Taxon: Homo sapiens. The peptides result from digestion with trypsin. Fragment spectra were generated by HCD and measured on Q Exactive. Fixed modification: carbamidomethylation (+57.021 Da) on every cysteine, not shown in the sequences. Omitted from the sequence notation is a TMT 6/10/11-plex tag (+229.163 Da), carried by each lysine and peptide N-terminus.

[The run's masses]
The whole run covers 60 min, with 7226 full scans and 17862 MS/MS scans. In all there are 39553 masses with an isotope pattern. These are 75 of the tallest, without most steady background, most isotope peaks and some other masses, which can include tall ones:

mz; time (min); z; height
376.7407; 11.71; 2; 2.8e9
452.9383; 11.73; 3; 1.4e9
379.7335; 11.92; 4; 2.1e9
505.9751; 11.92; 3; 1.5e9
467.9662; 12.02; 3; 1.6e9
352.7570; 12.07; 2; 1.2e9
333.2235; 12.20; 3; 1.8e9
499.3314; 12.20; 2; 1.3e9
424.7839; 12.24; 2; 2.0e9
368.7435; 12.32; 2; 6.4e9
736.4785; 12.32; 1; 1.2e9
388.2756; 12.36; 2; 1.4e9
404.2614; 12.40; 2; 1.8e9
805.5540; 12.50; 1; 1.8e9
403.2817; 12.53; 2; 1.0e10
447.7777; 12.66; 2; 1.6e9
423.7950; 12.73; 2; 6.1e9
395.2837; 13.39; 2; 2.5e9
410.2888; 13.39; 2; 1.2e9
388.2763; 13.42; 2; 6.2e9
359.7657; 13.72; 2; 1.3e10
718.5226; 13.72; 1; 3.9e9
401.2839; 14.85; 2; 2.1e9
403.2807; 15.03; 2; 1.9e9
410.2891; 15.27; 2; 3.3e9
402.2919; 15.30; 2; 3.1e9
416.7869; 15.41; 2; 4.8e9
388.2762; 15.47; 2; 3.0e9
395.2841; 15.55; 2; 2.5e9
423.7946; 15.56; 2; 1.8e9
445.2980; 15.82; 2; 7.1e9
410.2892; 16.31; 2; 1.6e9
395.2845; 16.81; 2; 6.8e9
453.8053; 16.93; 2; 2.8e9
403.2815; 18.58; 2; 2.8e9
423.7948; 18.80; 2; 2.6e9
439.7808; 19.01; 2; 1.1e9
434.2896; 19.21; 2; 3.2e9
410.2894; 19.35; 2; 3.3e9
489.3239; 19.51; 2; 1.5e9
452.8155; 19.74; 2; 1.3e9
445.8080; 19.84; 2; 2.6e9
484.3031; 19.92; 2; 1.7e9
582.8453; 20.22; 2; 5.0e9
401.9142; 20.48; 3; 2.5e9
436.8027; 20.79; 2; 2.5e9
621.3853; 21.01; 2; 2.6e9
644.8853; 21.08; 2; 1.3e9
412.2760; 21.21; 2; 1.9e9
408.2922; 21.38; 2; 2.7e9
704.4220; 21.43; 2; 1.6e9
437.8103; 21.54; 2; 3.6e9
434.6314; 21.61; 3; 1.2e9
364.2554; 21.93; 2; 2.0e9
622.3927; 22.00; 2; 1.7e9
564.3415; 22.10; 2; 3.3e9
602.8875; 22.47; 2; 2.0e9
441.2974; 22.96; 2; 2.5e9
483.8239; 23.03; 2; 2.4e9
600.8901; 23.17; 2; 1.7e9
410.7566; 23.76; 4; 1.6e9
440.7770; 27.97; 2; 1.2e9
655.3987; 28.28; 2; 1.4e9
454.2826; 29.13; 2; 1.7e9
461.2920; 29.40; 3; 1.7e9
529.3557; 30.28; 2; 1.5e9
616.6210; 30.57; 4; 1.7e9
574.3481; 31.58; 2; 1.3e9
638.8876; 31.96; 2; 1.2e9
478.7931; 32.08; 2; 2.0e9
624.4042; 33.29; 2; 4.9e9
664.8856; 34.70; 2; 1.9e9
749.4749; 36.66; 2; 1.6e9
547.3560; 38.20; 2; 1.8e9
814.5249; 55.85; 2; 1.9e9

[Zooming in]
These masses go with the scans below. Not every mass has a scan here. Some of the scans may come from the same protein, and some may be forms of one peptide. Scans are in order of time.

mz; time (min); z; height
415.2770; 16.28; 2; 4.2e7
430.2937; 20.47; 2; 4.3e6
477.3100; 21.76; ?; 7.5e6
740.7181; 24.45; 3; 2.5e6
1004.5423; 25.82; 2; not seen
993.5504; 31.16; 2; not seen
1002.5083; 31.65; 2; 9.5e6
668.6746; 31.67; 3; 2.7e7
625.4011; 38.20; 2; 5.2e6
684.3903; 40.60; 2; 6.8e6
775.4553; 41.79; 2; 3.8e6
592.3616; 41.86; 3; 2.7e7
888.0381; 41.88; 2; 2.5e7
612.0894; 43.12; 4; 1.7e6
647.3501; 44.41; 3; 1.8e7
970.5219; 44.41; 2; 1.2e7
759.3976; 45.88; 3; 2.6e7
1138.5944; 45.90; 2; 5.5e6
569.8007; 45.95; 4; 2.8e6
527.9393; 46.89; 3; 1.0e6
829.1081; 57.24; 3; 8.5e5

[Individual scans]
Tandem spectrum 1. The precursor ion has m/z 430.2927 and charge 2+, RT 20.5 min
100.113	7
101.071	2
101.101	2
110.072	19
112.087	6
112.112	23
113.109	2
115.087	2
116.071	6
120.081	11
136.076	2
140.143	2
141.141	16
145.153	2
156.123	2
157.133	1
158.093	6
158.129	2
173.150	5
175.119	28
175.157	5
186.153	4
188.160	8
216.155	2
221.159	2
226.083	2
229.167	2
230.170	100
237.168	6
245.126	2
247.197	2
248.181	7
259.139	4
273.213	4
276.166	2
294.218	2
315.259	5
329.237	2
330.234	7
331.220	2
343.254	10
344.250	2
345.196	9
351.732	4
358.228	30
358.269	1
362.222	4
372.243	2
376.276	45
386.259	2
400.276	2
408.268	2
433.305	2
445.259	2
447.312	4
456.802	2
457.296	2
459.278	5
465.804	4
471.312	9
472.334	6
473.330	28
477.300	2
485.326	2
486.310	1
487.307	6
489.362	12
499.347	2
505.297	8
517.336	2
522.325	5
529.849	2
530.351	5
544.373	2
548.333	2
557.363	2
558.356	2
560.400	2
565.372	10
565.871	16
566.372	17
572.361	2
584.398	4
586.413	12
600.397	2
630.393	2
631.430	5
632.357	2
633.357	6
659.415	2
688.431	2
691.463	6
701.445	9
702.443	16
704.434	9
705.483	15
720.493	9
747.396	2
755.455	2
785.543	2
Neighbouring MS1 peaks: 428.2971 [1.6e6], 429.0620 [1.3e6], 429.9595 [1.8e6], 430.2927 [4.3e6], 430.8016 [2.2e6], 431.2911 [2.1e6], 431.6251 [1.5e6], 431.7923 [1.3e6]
Assignment: unknown

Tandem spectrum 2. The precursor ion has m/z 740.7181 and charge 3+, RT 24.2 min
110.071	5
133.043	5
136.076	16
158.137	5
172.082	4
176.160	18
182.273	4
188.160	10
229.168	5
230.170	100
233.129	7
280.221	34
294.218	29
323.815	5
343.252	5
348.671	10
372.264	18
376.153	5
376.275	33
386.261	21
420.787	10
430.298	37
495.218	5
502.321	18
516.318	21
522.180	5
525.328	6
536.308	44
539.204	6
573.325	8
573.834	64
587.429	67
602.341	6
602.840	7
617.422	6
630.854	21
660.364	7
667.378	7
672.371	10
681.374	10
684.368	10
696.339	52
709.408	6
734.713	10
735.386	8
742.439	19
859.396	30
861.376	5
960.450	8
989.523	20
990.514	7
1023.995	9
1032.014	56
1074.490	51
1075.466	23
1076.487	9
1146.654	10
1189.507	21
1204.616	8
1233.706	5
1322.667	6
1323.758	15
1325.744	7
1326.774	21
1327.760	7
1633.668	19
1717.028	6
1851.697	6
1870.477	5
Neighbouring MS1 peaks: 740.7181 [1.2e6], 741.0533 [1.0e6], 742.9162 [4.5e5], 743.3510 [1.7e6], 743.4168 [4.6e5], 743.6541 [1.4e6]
Assignment: KPSPYDGGTYCCK (very strong, 99%)
Peak assignments: 133.04 is immonium C(cam), 136.08 is immonium Y, 230.17 is intact tag, 294.22 is b1^2, 348.67 is y3^2, 376.15 is int. PYD, 376.28 is y1, 386.26 is b3^2, 516.32 is b5^2, 536.31 is y2, 573.83 is b6^2, 587.43 is b1, 602.34 is b7^2, 602.84 is b7^2 13C, 630.85 is b8^2, 672.37 is b9-H2O^2, 681.37 is b9^2, 696.34 is y3, 734.71 is p-H2O^3, 859.40 is y4, 960.45 is y5, 1074.49 is y7, 1146.65 is b6, 1189.51 is y8

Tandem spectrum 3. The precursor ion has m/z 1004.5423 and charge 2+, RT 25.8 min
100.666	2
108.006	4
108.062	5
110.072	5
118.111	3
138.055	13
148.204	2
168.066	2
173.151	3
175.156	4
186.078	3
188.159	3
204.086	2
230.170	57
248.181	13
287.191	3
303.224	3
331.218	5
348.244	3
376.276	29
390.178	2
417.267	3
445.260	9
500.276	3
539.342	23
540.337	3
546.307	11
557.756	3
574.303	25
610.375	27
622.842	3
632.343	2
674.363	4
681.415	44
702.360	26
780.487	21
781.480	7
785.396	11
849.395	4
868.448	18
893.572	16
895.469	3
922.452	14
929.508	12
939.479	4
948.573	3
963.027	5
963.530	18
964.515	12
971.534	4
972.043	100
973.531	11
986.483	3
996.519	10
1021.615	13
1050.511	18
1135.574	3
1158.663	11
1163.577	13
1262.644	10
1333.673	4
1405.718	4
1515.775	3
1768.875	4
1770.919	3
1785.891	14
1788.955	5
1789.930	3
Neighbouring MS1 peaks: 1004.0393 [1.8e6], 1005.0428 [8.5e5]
Assignment: TNEQM[+15.9949]HQLVAAYK at M+1 (very strong, 99%)
Peak assignments: 110.07 is immonium H, 230.17 is intact tag, 303.22 is a1, 331.22 is b1, 376.28 is y1, 417.27 is a2, 445.26 is b2, 539.34 is y2, 546.31 is a3, 557.76 is b7^2, 574.30 is b3, 610.38 is y3, 674.36 is a4, 681.42 is y4, 702.36 is b4, 780.49 is y5, 785.40 is b5-CH4SO, 849.40 is b5, 893.57 is y6, 922.45 is b6-CH4SO, 972.04 is p-CH4SO^2, 1021.62 is y7, 1050.51 is b7-CH4SO, 1158.66 is y8

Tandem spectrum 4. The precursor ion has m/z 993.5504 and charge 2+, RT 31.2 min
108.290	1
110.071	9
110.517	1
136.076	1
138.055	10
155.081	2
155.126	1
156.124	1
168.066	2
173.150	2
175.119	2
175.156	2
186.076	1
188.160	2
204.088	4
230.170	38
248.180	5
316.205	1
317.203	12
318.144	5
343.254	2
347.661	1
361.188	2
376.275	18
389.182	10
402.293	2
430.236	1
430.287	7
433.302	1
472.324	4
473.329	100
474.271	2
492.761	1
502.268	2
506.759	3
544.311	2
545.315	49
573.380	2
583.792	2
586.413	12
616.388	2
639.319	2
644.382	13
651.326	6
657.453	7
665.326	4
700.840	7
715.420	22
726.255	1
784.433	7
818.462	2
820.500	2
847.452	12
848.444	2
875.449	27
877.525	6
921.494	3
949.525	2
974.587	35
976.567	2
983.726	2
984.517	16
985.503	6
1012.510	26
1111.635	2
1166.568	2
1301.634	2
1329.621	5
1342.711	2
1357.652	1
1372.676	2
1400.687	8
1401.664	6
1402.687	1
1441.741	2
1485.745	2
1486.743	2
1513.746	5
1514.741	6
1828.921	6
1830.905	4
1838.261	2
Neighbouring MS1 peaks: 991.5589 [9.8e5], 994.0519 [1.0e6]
Assignment: SIDVACHPGYALPK (very strong, 99%)
Peak assignments: 110.07 is immonium H, 136.08 is immonium Y, 155.08 is int. PG, 230.17 is intact tag, 317.20 is b1, 318.14 is int. PGY, 376.28 is y1, 389.18 is int. PGYA, 402.29 is a2, 430.29 is b2, 473.33 is y2, 502.27 is int. PGYAL, 506.76 is b7^2, 545.32 is b3, 583.79 is b9^2, 586.41 is y3, 616.39 is a4, 644.38 is b4, 657.45 is y4, 665.33 is b10^2, 700.84 is b11^2, 715.42 is b5, 820.50 is y5, 847.45 is a6, 875.45 is b6, 877.53 is y6, 974.59 is y7, 984.52 is a7, 1012.51 is b7, 1111.64 is y8, 1166.57 is b9, 1342.71 is y10, 1400.69 is b11, 1513.75 is b12, 1514.74 is b12 13C

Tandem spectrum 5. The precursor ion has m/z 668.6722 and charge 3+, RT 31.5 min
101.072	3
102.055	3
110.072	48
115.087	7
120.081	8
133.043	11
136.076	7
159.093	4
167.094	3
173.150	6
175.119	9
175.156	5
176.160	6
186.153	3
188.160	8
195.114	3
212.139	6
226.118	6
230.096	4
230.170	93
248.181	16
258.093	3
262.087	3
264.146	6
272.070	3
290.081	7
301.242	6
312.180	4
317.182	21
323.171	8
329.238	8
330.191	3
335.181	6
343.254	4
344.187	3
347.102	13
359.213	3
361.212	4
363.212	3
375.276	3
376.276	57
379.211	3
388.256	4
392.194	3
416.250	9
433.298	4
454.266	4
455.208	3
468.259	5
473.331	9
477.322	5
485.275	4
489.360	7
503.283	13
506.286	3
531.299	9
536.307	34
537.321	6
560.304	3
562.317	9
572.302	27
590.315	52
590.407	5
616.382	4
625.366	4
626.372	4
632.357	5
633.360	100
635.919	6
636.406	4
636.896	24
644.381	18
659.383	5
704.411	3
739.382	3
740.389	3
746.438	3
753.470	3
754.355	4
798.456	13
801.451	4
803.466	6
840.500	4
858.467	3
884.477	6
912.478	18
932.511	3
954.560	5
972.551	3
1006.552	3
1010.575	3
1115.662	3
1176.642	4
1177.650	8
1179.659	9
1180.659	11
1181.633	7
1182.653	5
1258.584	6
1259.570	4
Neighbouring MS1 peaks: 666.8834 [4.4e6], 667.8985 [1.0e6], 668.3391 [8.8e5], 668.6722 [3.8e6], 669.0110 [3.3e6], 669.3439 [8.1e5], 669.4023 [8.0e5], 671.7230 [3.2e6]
Assignment: WSSPPQCEGLPCK (very strong, 99%)
Peak assignments: 101.07 is immonium Q, 102.06 is immonium E, 133.04 is immonium C(cam), 159.09 is immonium W, 230.17 is intact tag, 317.18 is y3^2, 323.17 is int. PPQ, 347.10 is int. CEG, 376.28 is y1, 388.26 is a1, 416.25 is b1, 485.28 is b2-H2O, 503.28 is b2, 536.31 is y2, 562.32 is a3, 572.30 is b3-H2O, 590.32 is b3, 633.36 is y3, 746.44 is y4, 803.47 is y5, 884.48 is a6, 912.48 is b6, 932.51 is y6, 1258.58 is b9

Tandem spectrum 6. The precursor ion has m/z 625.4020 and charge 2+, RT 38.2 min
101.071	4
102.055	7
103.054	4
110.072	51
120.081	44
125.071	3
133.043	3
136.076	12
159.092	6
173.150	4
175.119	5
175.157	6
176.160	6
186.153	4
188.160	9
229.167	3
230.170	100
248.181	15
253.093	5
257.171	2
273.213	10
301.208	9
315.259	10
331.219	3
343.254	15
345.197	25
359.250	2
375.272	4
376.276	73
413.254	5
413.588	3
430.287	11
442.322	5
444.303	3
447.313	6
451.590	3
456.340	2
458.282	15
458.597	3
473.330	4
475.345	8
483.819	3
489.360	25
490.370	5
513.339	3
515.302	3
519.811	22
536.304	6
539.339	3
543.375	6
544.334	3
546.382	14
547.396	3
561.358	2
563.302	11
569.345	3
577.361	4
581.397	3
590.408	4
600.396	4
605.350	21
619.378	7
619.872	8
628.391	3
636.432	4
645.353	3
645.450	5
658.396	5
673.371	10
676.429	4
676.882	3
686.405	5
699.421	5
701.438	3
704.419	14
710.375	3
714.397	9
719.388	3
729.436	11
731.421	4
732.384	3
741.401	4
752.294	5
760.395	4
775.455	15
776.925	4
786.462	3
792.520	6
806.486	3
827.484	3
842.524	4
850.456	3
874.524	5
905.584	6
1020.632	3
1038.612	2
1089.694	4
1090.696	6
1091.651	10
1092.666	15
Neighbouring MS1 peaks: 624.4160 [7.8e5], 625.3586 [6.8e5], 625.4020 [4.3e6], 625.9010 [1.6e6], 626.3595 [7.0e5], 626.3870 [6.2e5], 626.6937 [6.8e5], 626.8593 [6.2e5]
Assignment: DIFVAVK (very strong, 99%)
Peak assignments: 120.08 is immonium F, 230.17 is intact tag, 345.20 is b1, 359.25 is y1-NH3, 376.28 is y1, 430.29 is a2, 458.28 is b2, 475.35 is y2, 546.38 is y3, 577.36 is a3, 605.35 is b3, 645.45 is y4, 686.41 is b4-H2O, 704.42 is b4, 775.46 is b5, 792.52 is y5, 874.52 is b6

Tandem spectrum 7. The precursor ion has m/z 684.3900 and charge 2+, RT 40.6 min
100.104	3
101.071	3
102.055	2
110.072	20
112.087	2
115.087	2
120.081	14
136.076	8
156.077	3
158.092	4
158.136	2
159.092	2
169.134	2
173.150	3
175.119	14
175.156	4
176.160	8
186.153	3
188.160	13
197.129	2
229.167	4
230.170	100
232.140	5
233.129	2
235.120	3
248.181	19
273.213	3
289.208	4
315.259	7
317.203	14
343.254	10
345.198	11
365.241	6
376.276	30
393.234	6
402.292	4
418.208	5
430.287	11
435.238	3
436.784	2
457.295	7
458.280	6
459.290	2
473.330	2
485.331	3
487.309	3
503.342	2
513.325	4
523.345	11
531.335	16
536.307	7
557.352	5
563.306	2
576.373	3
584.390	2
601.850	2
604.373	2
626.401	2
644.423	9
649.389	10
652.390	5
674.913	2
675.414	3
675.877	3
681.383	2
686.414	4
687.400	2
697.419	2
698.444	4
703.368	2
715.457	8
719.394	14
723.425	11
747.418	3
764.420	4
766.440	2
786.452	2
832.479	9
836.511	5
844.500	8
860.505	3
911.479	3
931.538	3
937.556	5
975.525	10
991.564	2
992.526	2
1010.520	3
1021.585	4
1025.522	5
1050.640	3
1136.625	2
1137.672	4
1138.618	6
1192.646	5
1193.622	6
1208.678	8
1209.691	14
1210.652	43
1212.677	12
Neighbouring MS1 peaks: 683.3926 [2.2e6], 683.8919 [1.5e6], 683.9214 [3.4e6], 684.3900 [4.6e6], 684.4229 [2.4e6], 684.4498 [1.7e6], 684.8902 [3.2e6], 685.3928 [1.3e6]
Assignment: LNFDLCK (very strong, 99%)
Peak assignments: 120.08 is immonium F, 230.17 is intact tag, 315.26 is a1, 343.25 is b1, 376.28 is y1, 457.30 is b2, 536.31 is y2, 576.37 is a3, 604.37 is b3, 649.39 is y3, 675.88 is p-NH3^2, 719.39 is b4, 764.42 is y4, 832.48 is b5, 911.48 is y5, 992.53 is b6, 1025.52 is y6

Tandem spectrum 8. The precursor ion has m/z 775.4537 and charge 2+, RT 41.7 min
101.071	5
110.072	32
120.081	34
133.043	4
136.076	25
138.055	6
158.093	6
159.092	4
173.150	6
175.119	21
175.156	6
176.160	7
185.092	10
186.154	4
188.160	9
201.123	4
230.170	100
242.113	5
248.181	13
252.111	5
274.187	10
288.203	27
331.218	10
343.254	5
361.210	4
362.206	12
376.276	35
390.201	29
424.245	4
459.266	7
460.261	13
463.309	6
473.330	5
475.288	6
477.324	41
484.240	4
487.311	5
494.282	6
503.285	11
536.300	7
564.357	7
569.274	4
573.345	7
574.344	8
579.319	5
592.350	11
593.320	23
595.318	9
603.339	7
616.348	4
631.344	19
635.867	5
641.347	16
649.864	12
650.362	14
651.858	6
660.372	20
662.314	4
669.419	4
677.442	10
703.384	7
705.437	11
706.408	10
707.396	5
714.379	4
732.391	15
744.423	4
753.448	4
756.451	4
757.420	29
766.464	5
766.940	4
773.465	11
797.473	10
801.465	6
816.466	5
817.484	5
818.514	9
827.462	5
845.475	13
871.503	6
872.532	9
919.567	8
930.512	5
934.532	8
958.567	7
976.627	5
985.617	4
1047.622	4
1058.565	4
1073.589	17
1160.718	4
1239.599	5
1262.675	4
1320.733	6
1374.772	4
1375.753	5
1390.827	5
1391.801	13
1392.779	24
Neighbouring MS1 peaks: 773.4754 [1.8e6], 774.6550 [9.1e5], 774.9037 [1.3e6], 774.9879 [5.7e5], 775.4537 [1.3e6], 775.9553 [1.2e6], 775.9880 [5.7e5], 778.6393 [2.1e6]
Assignment: CLQTLLDTK (very strong, 99%)
Peak assignments: 101.07 is immonium Q, 133.04 is immonium C(cam), 230.17 is intact tag, 362.21 is a1, 376.28 is y1, 390.20 is b1, 475.29 is a2, 477.32 is y2, 503.29 is b2, 574.34 is y3-H2O, 592.35 is y3, 631.34 is b3, 705.44 is y4, 714.38 is b4-H2O, 732.39 is b4, 766.94 is p-NH3^2, 817.48 is a5, 818.51 is y5, 827.46 is b5-H2O, 845.48 is b5, 919.57 is y6, 958.57 is b6, 1047.62 is y7, 1073.59 is b7, 1160.72 is y8

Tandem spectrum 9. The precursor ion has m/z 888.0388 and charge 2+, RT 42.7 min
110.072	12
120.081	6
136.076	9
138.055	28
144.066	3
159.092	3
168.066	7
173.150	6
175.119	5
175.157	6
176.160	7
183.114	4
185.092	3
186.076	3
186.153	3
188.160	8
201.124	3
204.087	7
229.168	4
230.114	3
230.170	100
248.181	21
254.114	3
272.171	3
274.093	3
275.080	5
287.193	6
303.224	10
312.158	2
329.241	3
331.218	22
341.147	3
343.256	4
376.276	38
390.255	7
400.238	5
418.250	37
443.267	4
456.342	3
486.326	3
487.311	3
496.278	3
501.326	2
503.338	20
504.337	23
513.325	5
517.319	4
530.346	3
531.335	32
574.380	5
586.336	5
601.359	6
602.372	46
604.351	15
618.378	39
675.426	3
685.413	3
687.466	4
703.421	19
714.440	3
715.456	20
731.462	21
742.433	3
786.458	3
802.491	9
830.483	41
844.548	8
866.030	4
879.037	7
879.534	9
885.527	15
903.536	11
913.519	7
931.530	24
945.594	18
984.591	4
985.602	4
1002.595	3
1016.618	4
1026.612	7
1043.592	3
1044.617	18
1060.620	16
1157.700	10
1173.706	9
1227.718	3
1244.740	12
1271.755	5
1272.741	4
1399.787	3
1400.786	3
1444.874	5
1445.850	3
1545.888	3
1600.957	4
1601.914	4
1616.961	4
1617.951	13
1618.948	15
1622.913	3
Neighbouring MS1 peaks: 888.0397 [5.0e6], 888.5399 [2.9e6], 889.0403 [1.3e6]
Assignment: TSIAIDTIINQK (very strong, 99%)
Peak assignments: 183.11 is int. SI-H2O, 201.12 is int. SI, 230.17 is intact tag, 303.22 is a1, 331.22 is b1, 376.28 is y1, 390.26 is a2, 400.24 is b2-H2O, 418.25 is b2, 486.33 is y2-H2O, 487.31 is y2-NH3, 503.34 is a3, 504.34 is y2, 513.33 is b3-H2O, 531.34 is b3, 574.38 is a4, 602.37 is b4, 618.38 is y3, 714.44 is y4-NH3, 715.46 is b5, 731.46 is y4, 802.49 is a6, 830.48 is b6, 844.55 is y5, 879.04 is p-H2O^2, 879.53 is p-NH3^2, 903.54 is a7, 913.52 is b7-H2O, 931.53 is b7, 945.59 is y6, 1016.62 is a8, 1026.61 is b8-H2O, 1043.59 is y7-NH3, 1044.62 is b8, 1060.62 is y7, 1157.70 is b9, 1173.71 is y8, 1227.72 is y9-NH3, 1244.74 is y9

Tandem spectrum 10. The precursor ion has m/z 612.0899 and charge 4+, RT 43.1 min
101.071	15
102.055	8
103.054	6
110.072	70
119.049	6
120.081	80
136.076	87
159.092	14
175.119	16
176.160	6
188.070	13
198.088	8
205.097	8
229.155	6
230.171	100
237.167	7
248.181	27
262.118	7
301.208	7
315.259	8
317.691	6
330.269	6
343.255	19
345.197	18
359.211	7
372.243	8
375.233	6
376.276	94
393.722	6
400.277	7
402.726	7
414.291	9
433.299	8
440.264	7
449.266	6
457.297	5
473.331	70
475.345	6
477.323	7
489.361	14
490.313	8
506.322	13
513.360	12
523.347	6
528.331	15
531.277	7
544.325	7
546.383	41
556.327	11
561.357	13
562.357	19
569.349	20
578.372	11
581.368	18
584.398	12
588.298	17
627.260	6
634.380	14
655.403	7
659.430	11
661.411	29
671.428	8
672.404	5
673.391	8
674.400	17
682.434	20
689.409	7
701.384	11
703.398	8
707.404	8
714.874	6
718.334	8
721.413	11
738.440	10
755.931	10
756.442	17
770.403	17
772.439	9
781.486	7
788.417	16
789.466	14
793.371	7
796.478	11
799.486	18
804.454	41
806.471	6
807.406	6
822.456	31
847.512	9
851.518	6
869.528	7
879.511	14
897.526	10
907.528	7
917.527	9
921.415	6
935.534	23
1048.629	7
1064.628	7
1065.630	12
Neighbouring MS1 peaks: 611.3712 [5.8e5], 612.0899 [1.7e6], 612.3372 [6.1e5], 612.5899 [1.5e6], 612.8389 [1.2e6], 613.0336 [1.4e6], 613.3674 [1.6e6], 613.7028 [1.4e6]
Assignment: N[+0.9840]WGLSFYADKPETTK (very strong, 99%)
Peak assignments: 102.06 is immonium E, 120.08 is immonium F, 136.08 is immonium Y, 159.09 is immonium W, 230.17 is intact tag, 345.20 is b1, 376.28 is y1, 477.32 is y2, 531.28 is b2, 578.37 is y3, 581.37 is y6^2, 588.30 is b3, 673.39 is a4, 674.40 is y8^2, 689.41 is y4-H2O, 701.38 is b4, 707.40 is y4, 755.93 is y9^2, 770.40 is b5-H2O, 788.42 is b5

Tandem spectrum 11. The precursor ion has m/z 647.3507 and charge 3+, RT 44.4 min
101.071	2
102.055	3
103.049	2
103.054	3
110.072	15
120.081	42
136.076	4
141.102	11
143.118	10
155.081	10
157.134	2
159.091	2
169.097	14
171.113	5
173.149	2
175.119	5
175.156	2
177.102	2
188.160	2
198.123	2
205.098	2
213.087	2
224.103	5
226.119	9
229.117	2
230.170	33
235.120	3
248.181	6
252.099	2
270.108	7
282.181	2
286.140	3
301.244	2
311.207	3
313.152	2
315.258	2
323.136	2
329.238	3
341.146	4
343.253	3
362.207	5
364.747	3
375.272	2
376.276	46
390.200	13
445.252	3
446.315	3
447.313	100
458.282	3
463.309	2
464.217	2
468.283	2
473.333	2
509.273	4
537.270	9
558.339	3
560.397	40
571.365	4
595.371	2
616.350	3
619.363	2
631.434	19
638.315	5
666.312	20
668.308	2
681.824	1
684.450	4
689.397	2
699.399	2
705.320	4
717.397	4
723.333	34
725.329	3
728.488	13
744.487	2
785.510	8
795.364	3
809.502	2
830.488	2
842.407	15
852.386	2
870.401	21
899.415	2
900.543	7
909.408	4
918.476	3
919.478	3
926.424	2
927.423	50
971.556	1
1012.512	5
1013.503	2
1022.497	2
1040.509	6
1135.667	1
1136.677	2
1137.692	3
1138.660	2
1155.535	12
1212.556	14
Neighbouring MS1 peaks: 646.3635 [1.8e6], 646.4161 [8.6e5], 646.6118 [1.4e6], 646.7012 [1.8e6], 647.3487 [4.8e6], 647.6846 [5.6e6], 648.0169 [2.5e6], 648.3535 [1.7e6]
Assignment: CFEGFGIDGPAIAK (very strong, 99%)
Peak assignments: 102.06 is immonium E, 120.08 is immonium F, 141.10 is int. PA-CO, 143.12 is int. GI-CO, 155.08 is int. GP, 169.10 is int. PA, 171.11 is int. GI, 177.10 is int. GF-CO, 205.10 is int. GF, 226.12 is int. GPA, 229.12 is int. ID, 230.17 is intact tag, 270.11 is int. DGP, 282.18 is int. PAI, 286.14 is int. GID, 341.15 is int. DGPA, 362.21 is a1, 364.75 is y5^2, 376.28 is y1, 390.20 is b1, 447.31 is y2, 509.27 is a2, 537.27 is b2, 560.40 is y3, 631.43 is y4, 638.32 is a3, 666.31 is b3, 705.32 is b4-H2O, 723.33 is b4, 728.49 is y5, 785.51 is y6, 842.41 is a5, 852.39 is b5-H2O, 870.40 is b5, 900.54 is y7, 909.41 is b6-H2O, 927.42 is b6, 1012.51 is a7, 1022.50 is b7-H2O, 1040.51 is b7, 1155.54 is b8, 1212.56 is b9

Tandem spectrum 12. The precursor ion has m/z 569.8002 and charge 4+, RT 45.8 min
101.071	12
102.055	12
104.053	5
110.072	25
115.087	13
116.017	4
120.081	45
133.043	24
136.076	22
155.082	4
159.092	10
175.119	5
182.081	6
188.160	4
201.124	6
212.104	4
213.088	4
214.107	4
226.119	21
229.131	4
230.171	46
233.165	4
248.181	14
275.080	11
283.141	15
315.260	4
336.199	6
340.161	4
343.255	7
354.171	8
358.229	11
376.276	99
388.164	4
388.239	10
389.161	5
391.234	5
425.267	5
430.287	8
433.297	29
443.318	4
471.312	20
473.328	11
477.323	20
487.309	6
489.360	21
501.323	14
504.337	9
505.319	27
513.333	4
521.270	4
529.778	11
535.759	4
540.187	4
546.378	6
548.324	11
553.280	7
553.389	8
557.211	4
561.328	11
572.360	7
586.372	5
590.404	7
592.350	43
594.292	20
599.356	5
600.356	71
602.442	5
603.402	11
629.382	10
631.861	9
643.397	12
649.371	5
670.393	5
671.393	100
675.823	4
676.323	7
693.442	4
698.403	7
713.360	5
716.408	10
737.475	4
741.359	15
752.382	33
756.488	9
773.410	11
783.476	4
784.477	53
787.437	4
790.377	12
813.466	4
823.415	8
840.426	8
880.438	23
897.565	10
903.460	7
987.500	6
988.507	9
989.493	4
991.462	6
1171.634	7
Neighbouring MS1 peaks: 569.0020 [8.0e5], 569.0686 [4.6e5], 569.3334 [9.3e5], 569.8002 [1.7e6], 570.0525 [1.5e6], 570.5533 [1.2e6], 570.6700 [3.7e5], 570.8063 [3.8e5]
Assignment: GALEALLCGGPQGACSEK (very strong, 99%)
Peak assignments: 101.07 is immonium Q, 102.06 is immonium E, 133.04 is immonium C(cam), 212.10 is int. GGP, 230.17 is intact tag, 275.08 is int. CGG, 283.14 is int. GPQ, 340.16 is int. GGPQ, 358.23 is b2, 376.28 is y1, 388.16 is int. LCGG, 443.32 is a3, 471.31 is b3, 487.31 is y2-H2O, 505.32 is y2, 553.28 is y8^2, 572.36 is a4, 592.35 is y3, 600.36 is b4, 643.40 is a5, 671.39 is b5, 752.38 is y4, 784.48 is b6, 823.42 is y5, 880.44 is y6, 897.57 is b7, 1171.63 is b10

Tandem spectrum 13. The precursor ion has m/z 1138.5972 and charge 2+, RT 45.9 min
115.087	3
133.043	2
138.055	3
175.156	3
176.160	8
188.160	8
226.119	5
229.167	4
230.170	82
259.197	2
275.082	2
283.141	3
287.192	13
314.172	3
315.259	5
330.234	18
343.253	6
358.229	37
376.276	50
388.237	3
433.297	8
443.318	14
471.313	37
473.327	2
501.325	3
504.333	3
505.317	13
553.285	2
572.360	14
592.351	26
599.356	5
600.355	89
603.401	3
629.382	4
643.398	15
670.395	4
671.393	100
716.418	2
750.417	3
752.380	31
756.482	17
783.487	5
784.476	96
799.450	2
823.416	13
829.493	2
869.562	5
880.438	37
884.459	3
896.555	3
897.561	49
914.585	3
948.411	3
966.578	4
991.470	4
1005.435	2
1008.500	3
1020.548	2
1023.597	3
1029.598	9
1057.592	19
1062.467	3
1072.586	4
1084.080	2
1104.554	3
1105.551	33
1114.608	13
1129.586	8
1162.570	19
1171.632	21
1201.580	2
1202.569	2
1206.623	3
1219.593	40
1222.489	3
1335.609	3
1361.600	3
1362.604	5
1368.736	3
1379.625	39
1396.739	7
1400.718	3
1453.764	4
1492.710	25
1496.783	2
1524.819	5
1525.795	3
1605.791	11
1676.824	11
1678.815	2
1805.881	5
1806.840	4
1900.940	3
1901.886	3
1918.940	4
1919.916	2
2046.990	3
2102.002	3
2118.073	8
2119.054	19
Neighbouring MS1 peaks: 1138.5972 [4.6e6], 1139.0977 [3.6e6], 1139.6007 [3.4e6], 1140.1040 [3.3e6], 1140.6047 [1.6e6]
Same neutral mass as scan 12, in a different charge state and at about the same time. Recurring here: scan 12's b7, b10, y1, y2, y3, y4, y5 and y6.
Assignment: GALEALLCGGPQGACSEK (very strong, 99%)
Peak assignments: 133.04 is immonium C(cam), 226.12 is int. PQ, 230.17 is intact tag, 259.20 is a1, 275.08 is int. CGG, 283.14 is int. GPQ, 287.19 is b1, 314.17 is int. ALE, 330.23 is a2, 358.23 is b2, 376.28 is y1, 443.32 is a3, 471.31 is b3, 505.32 is y2, 572.36 is a4, 592.35 is y3, 600.36 is b4, 643.40 is a5, 671.39 is b5, 752.38 is y4, 756.48 is a6, 784.48 is b6, 823.42 is y5, 869.56 is a7, 880.44 is y6, 897.56 is b7, 991.47 is y7-NH3, 1008.50 is y7, 1029.60 is a8, 1057.59 is b8, 1105.55 is y8, 1114.61 is b9, 1129.59 is p-H2O^2, 1162.57 is y9, 1171.63 is b10, 1201.58 is y10-H2O, 1202.57 is y10-NH3, 1219.59 is y10, 1362.60 is y11-NH3, 1379.63 is y11, 1396.74 is b12, 1453.76 is b13, 1492.71 is y12, 1605.79 is y13, 1676.82 is y14, 1805.88 is y15, 1918.94 is y16

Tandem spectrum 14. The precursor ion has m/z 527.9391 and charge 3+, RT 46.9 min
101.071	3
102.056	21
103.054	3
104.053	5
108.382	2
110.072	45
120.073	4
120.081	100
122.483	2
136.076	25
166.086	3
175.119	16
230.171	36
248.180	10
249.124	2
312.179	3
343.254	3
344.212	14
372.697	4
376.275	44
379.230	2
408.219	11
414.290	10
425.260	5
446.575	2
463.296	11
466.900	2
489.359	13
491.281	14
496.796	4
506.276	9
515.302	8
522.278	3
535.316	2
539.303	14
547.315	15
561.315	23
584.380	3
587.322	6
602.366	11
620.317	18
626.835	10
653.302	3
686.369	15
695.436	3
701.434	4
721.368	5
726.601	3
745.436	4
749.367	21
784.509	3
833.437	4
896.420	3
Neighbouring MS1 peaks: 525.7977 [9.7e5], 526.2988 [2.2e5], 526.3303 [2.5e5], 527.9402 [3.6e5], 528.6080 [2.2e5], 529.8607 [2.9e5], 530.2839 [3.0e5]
Assignment: NFEEFFNLHR (very strong, 99%)
Peak assignments: 102.06 is immonium E, 110.07 is immonium H, 120.08 is immonium F, 175.12 is y1, 230.17 is intact tag, 312.18 is y2, 344.21 is b1, 425.26 is y3, 491.28 is b2, 522.28 is y4-NH3, 539.30 is y4, 620.32 is b3, 686.37 is y5, 721.37 is a4, 749.37 is b4, 833.44 is y6, 896.42 is b5

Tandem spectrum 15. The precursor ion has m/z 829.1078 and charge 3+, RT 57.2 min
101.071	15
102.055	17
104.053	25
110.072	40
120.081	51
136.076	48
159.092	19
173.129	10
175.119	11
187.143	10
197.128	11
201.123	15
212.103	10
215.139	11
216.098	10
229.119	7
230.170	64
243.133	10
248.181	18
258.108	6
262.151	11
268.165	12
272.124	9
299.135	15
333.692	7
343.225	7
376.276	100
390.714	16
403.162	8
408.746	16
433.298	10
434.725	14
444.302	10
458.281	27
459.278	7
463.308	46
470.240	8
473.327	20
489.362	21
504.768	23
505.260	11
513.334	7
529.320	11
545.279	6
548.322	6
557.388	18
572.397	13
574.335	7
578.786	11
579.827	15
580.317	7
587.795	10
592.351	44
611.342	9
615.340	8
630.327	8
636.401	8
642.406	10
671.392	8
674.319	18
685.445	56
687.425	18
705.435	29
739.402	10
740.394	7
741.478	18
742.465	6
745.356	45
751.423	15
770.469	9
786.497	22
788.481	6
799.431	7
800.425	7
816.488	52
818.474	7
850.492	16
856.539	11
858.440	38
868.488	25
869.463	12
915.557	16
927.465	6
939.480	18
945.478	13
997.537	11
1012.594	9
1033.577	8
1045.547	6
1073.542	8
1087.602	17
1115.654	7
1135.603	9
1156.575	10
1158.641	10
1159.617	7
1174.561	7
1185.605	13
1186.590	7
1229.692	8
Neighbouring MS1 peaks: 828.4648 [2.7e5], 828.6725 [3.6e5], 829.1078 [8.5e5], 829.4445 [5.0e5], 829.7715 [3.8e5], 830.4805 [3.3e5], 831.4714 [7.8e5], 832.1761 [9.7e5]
Assignment: TLLQMVGDAAAGMEYLESK (very strong, 99%)
Peak assignments: 101.07 is immonium Q, 102.06 is immonium E, 104.05 is immonium M, 136.08 is immonium Y, 230.17 is intact tag, 258.11 is int. DAA, 272.12 is int. VGD, 376.28 is y1, 403.16 is int. MVGD, 444.30 is b2, 463.31 is y2, 557.39 is b3, 574.34 is y3-H2O, 592.35 is y3, 685.45 is b4, 687.43 is y4-H2O, 705.44 is y4, 816.49 is b5, 850.49 is y5-H2O, 915.56 is b6, 997.54 is y6, 1087.60 is b8, 1158.64 is b9, 1185.61 is y8

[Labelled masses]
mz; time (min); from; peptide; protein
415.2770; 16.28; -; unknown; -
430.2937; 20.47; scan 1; unknown; -
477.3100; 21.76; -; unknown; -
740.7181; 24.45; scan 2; KPSPYDGGTYCCK; MYBPC1
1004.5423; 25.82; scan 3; TNEQM[+15.9949]HQLVAAYK at M+1; ANXA6
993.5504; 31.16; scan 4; SIDVACHPGYALPK; CFH
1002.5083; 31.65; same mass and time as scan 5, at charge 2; WSSPPQCEGLPCK; CFH
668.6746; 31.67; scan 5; WSSPPQCEGLPCK; CFH
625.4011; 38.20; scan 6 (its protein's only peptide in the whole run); DIFVAVK; B3GLCT (rests on one peptide)
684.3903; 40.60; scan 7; LNFDLCK; MYBPC1
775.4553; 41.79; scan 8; CLQTLLDTK; GCN1
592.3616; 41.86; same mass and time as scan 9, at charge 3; TSIAIDTIINQK; ATP5F1A
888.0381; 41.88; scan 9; TSIAIDTIINQK; ATP5F1A
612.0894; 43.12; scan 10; N[+0.9840]WGLSFYADKPETTK; ORM2
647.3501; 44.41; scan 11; CFEGFGIDGPAIAK; CFH
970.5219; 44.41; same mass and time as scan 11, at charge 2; CFEGFGIDGPAIAK; CFH
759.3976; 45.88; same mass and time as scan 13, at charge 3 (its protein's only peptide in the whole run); GALEALLCGGPQGACSEK; MZB1 (rests on one peptide)
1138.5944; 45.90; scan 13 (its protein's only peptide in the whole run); GALEALLCGGPQGACSEK; MZB1 (rests on one peptide)
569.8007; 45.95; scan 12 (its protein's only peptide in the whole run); GALEALLCGGPQGACSEK; MZB1 (rests on one peptide)
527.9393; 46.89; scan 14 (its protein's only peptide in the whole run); NFEEFFNLHR; MX1 (rests on one peptide)
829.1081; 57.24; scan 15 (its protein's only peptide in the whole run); TLLQMVGDAAAGMEYLESK; FES (rests on one peptide)

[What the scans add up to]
- Scans 2 and 7: 2 peptides of Myosin-binding protein C, slow-type (MYBPC1, Q00872). These scans cover residues 669-675 and 1108-1120 of its 1141 residues.
- Scans 4, 5 and 11: 3 peptides of Complement factor H (CFH, P08603). These scans cover residues 411-424, 920-932 and 959-972 of its 1231 residues.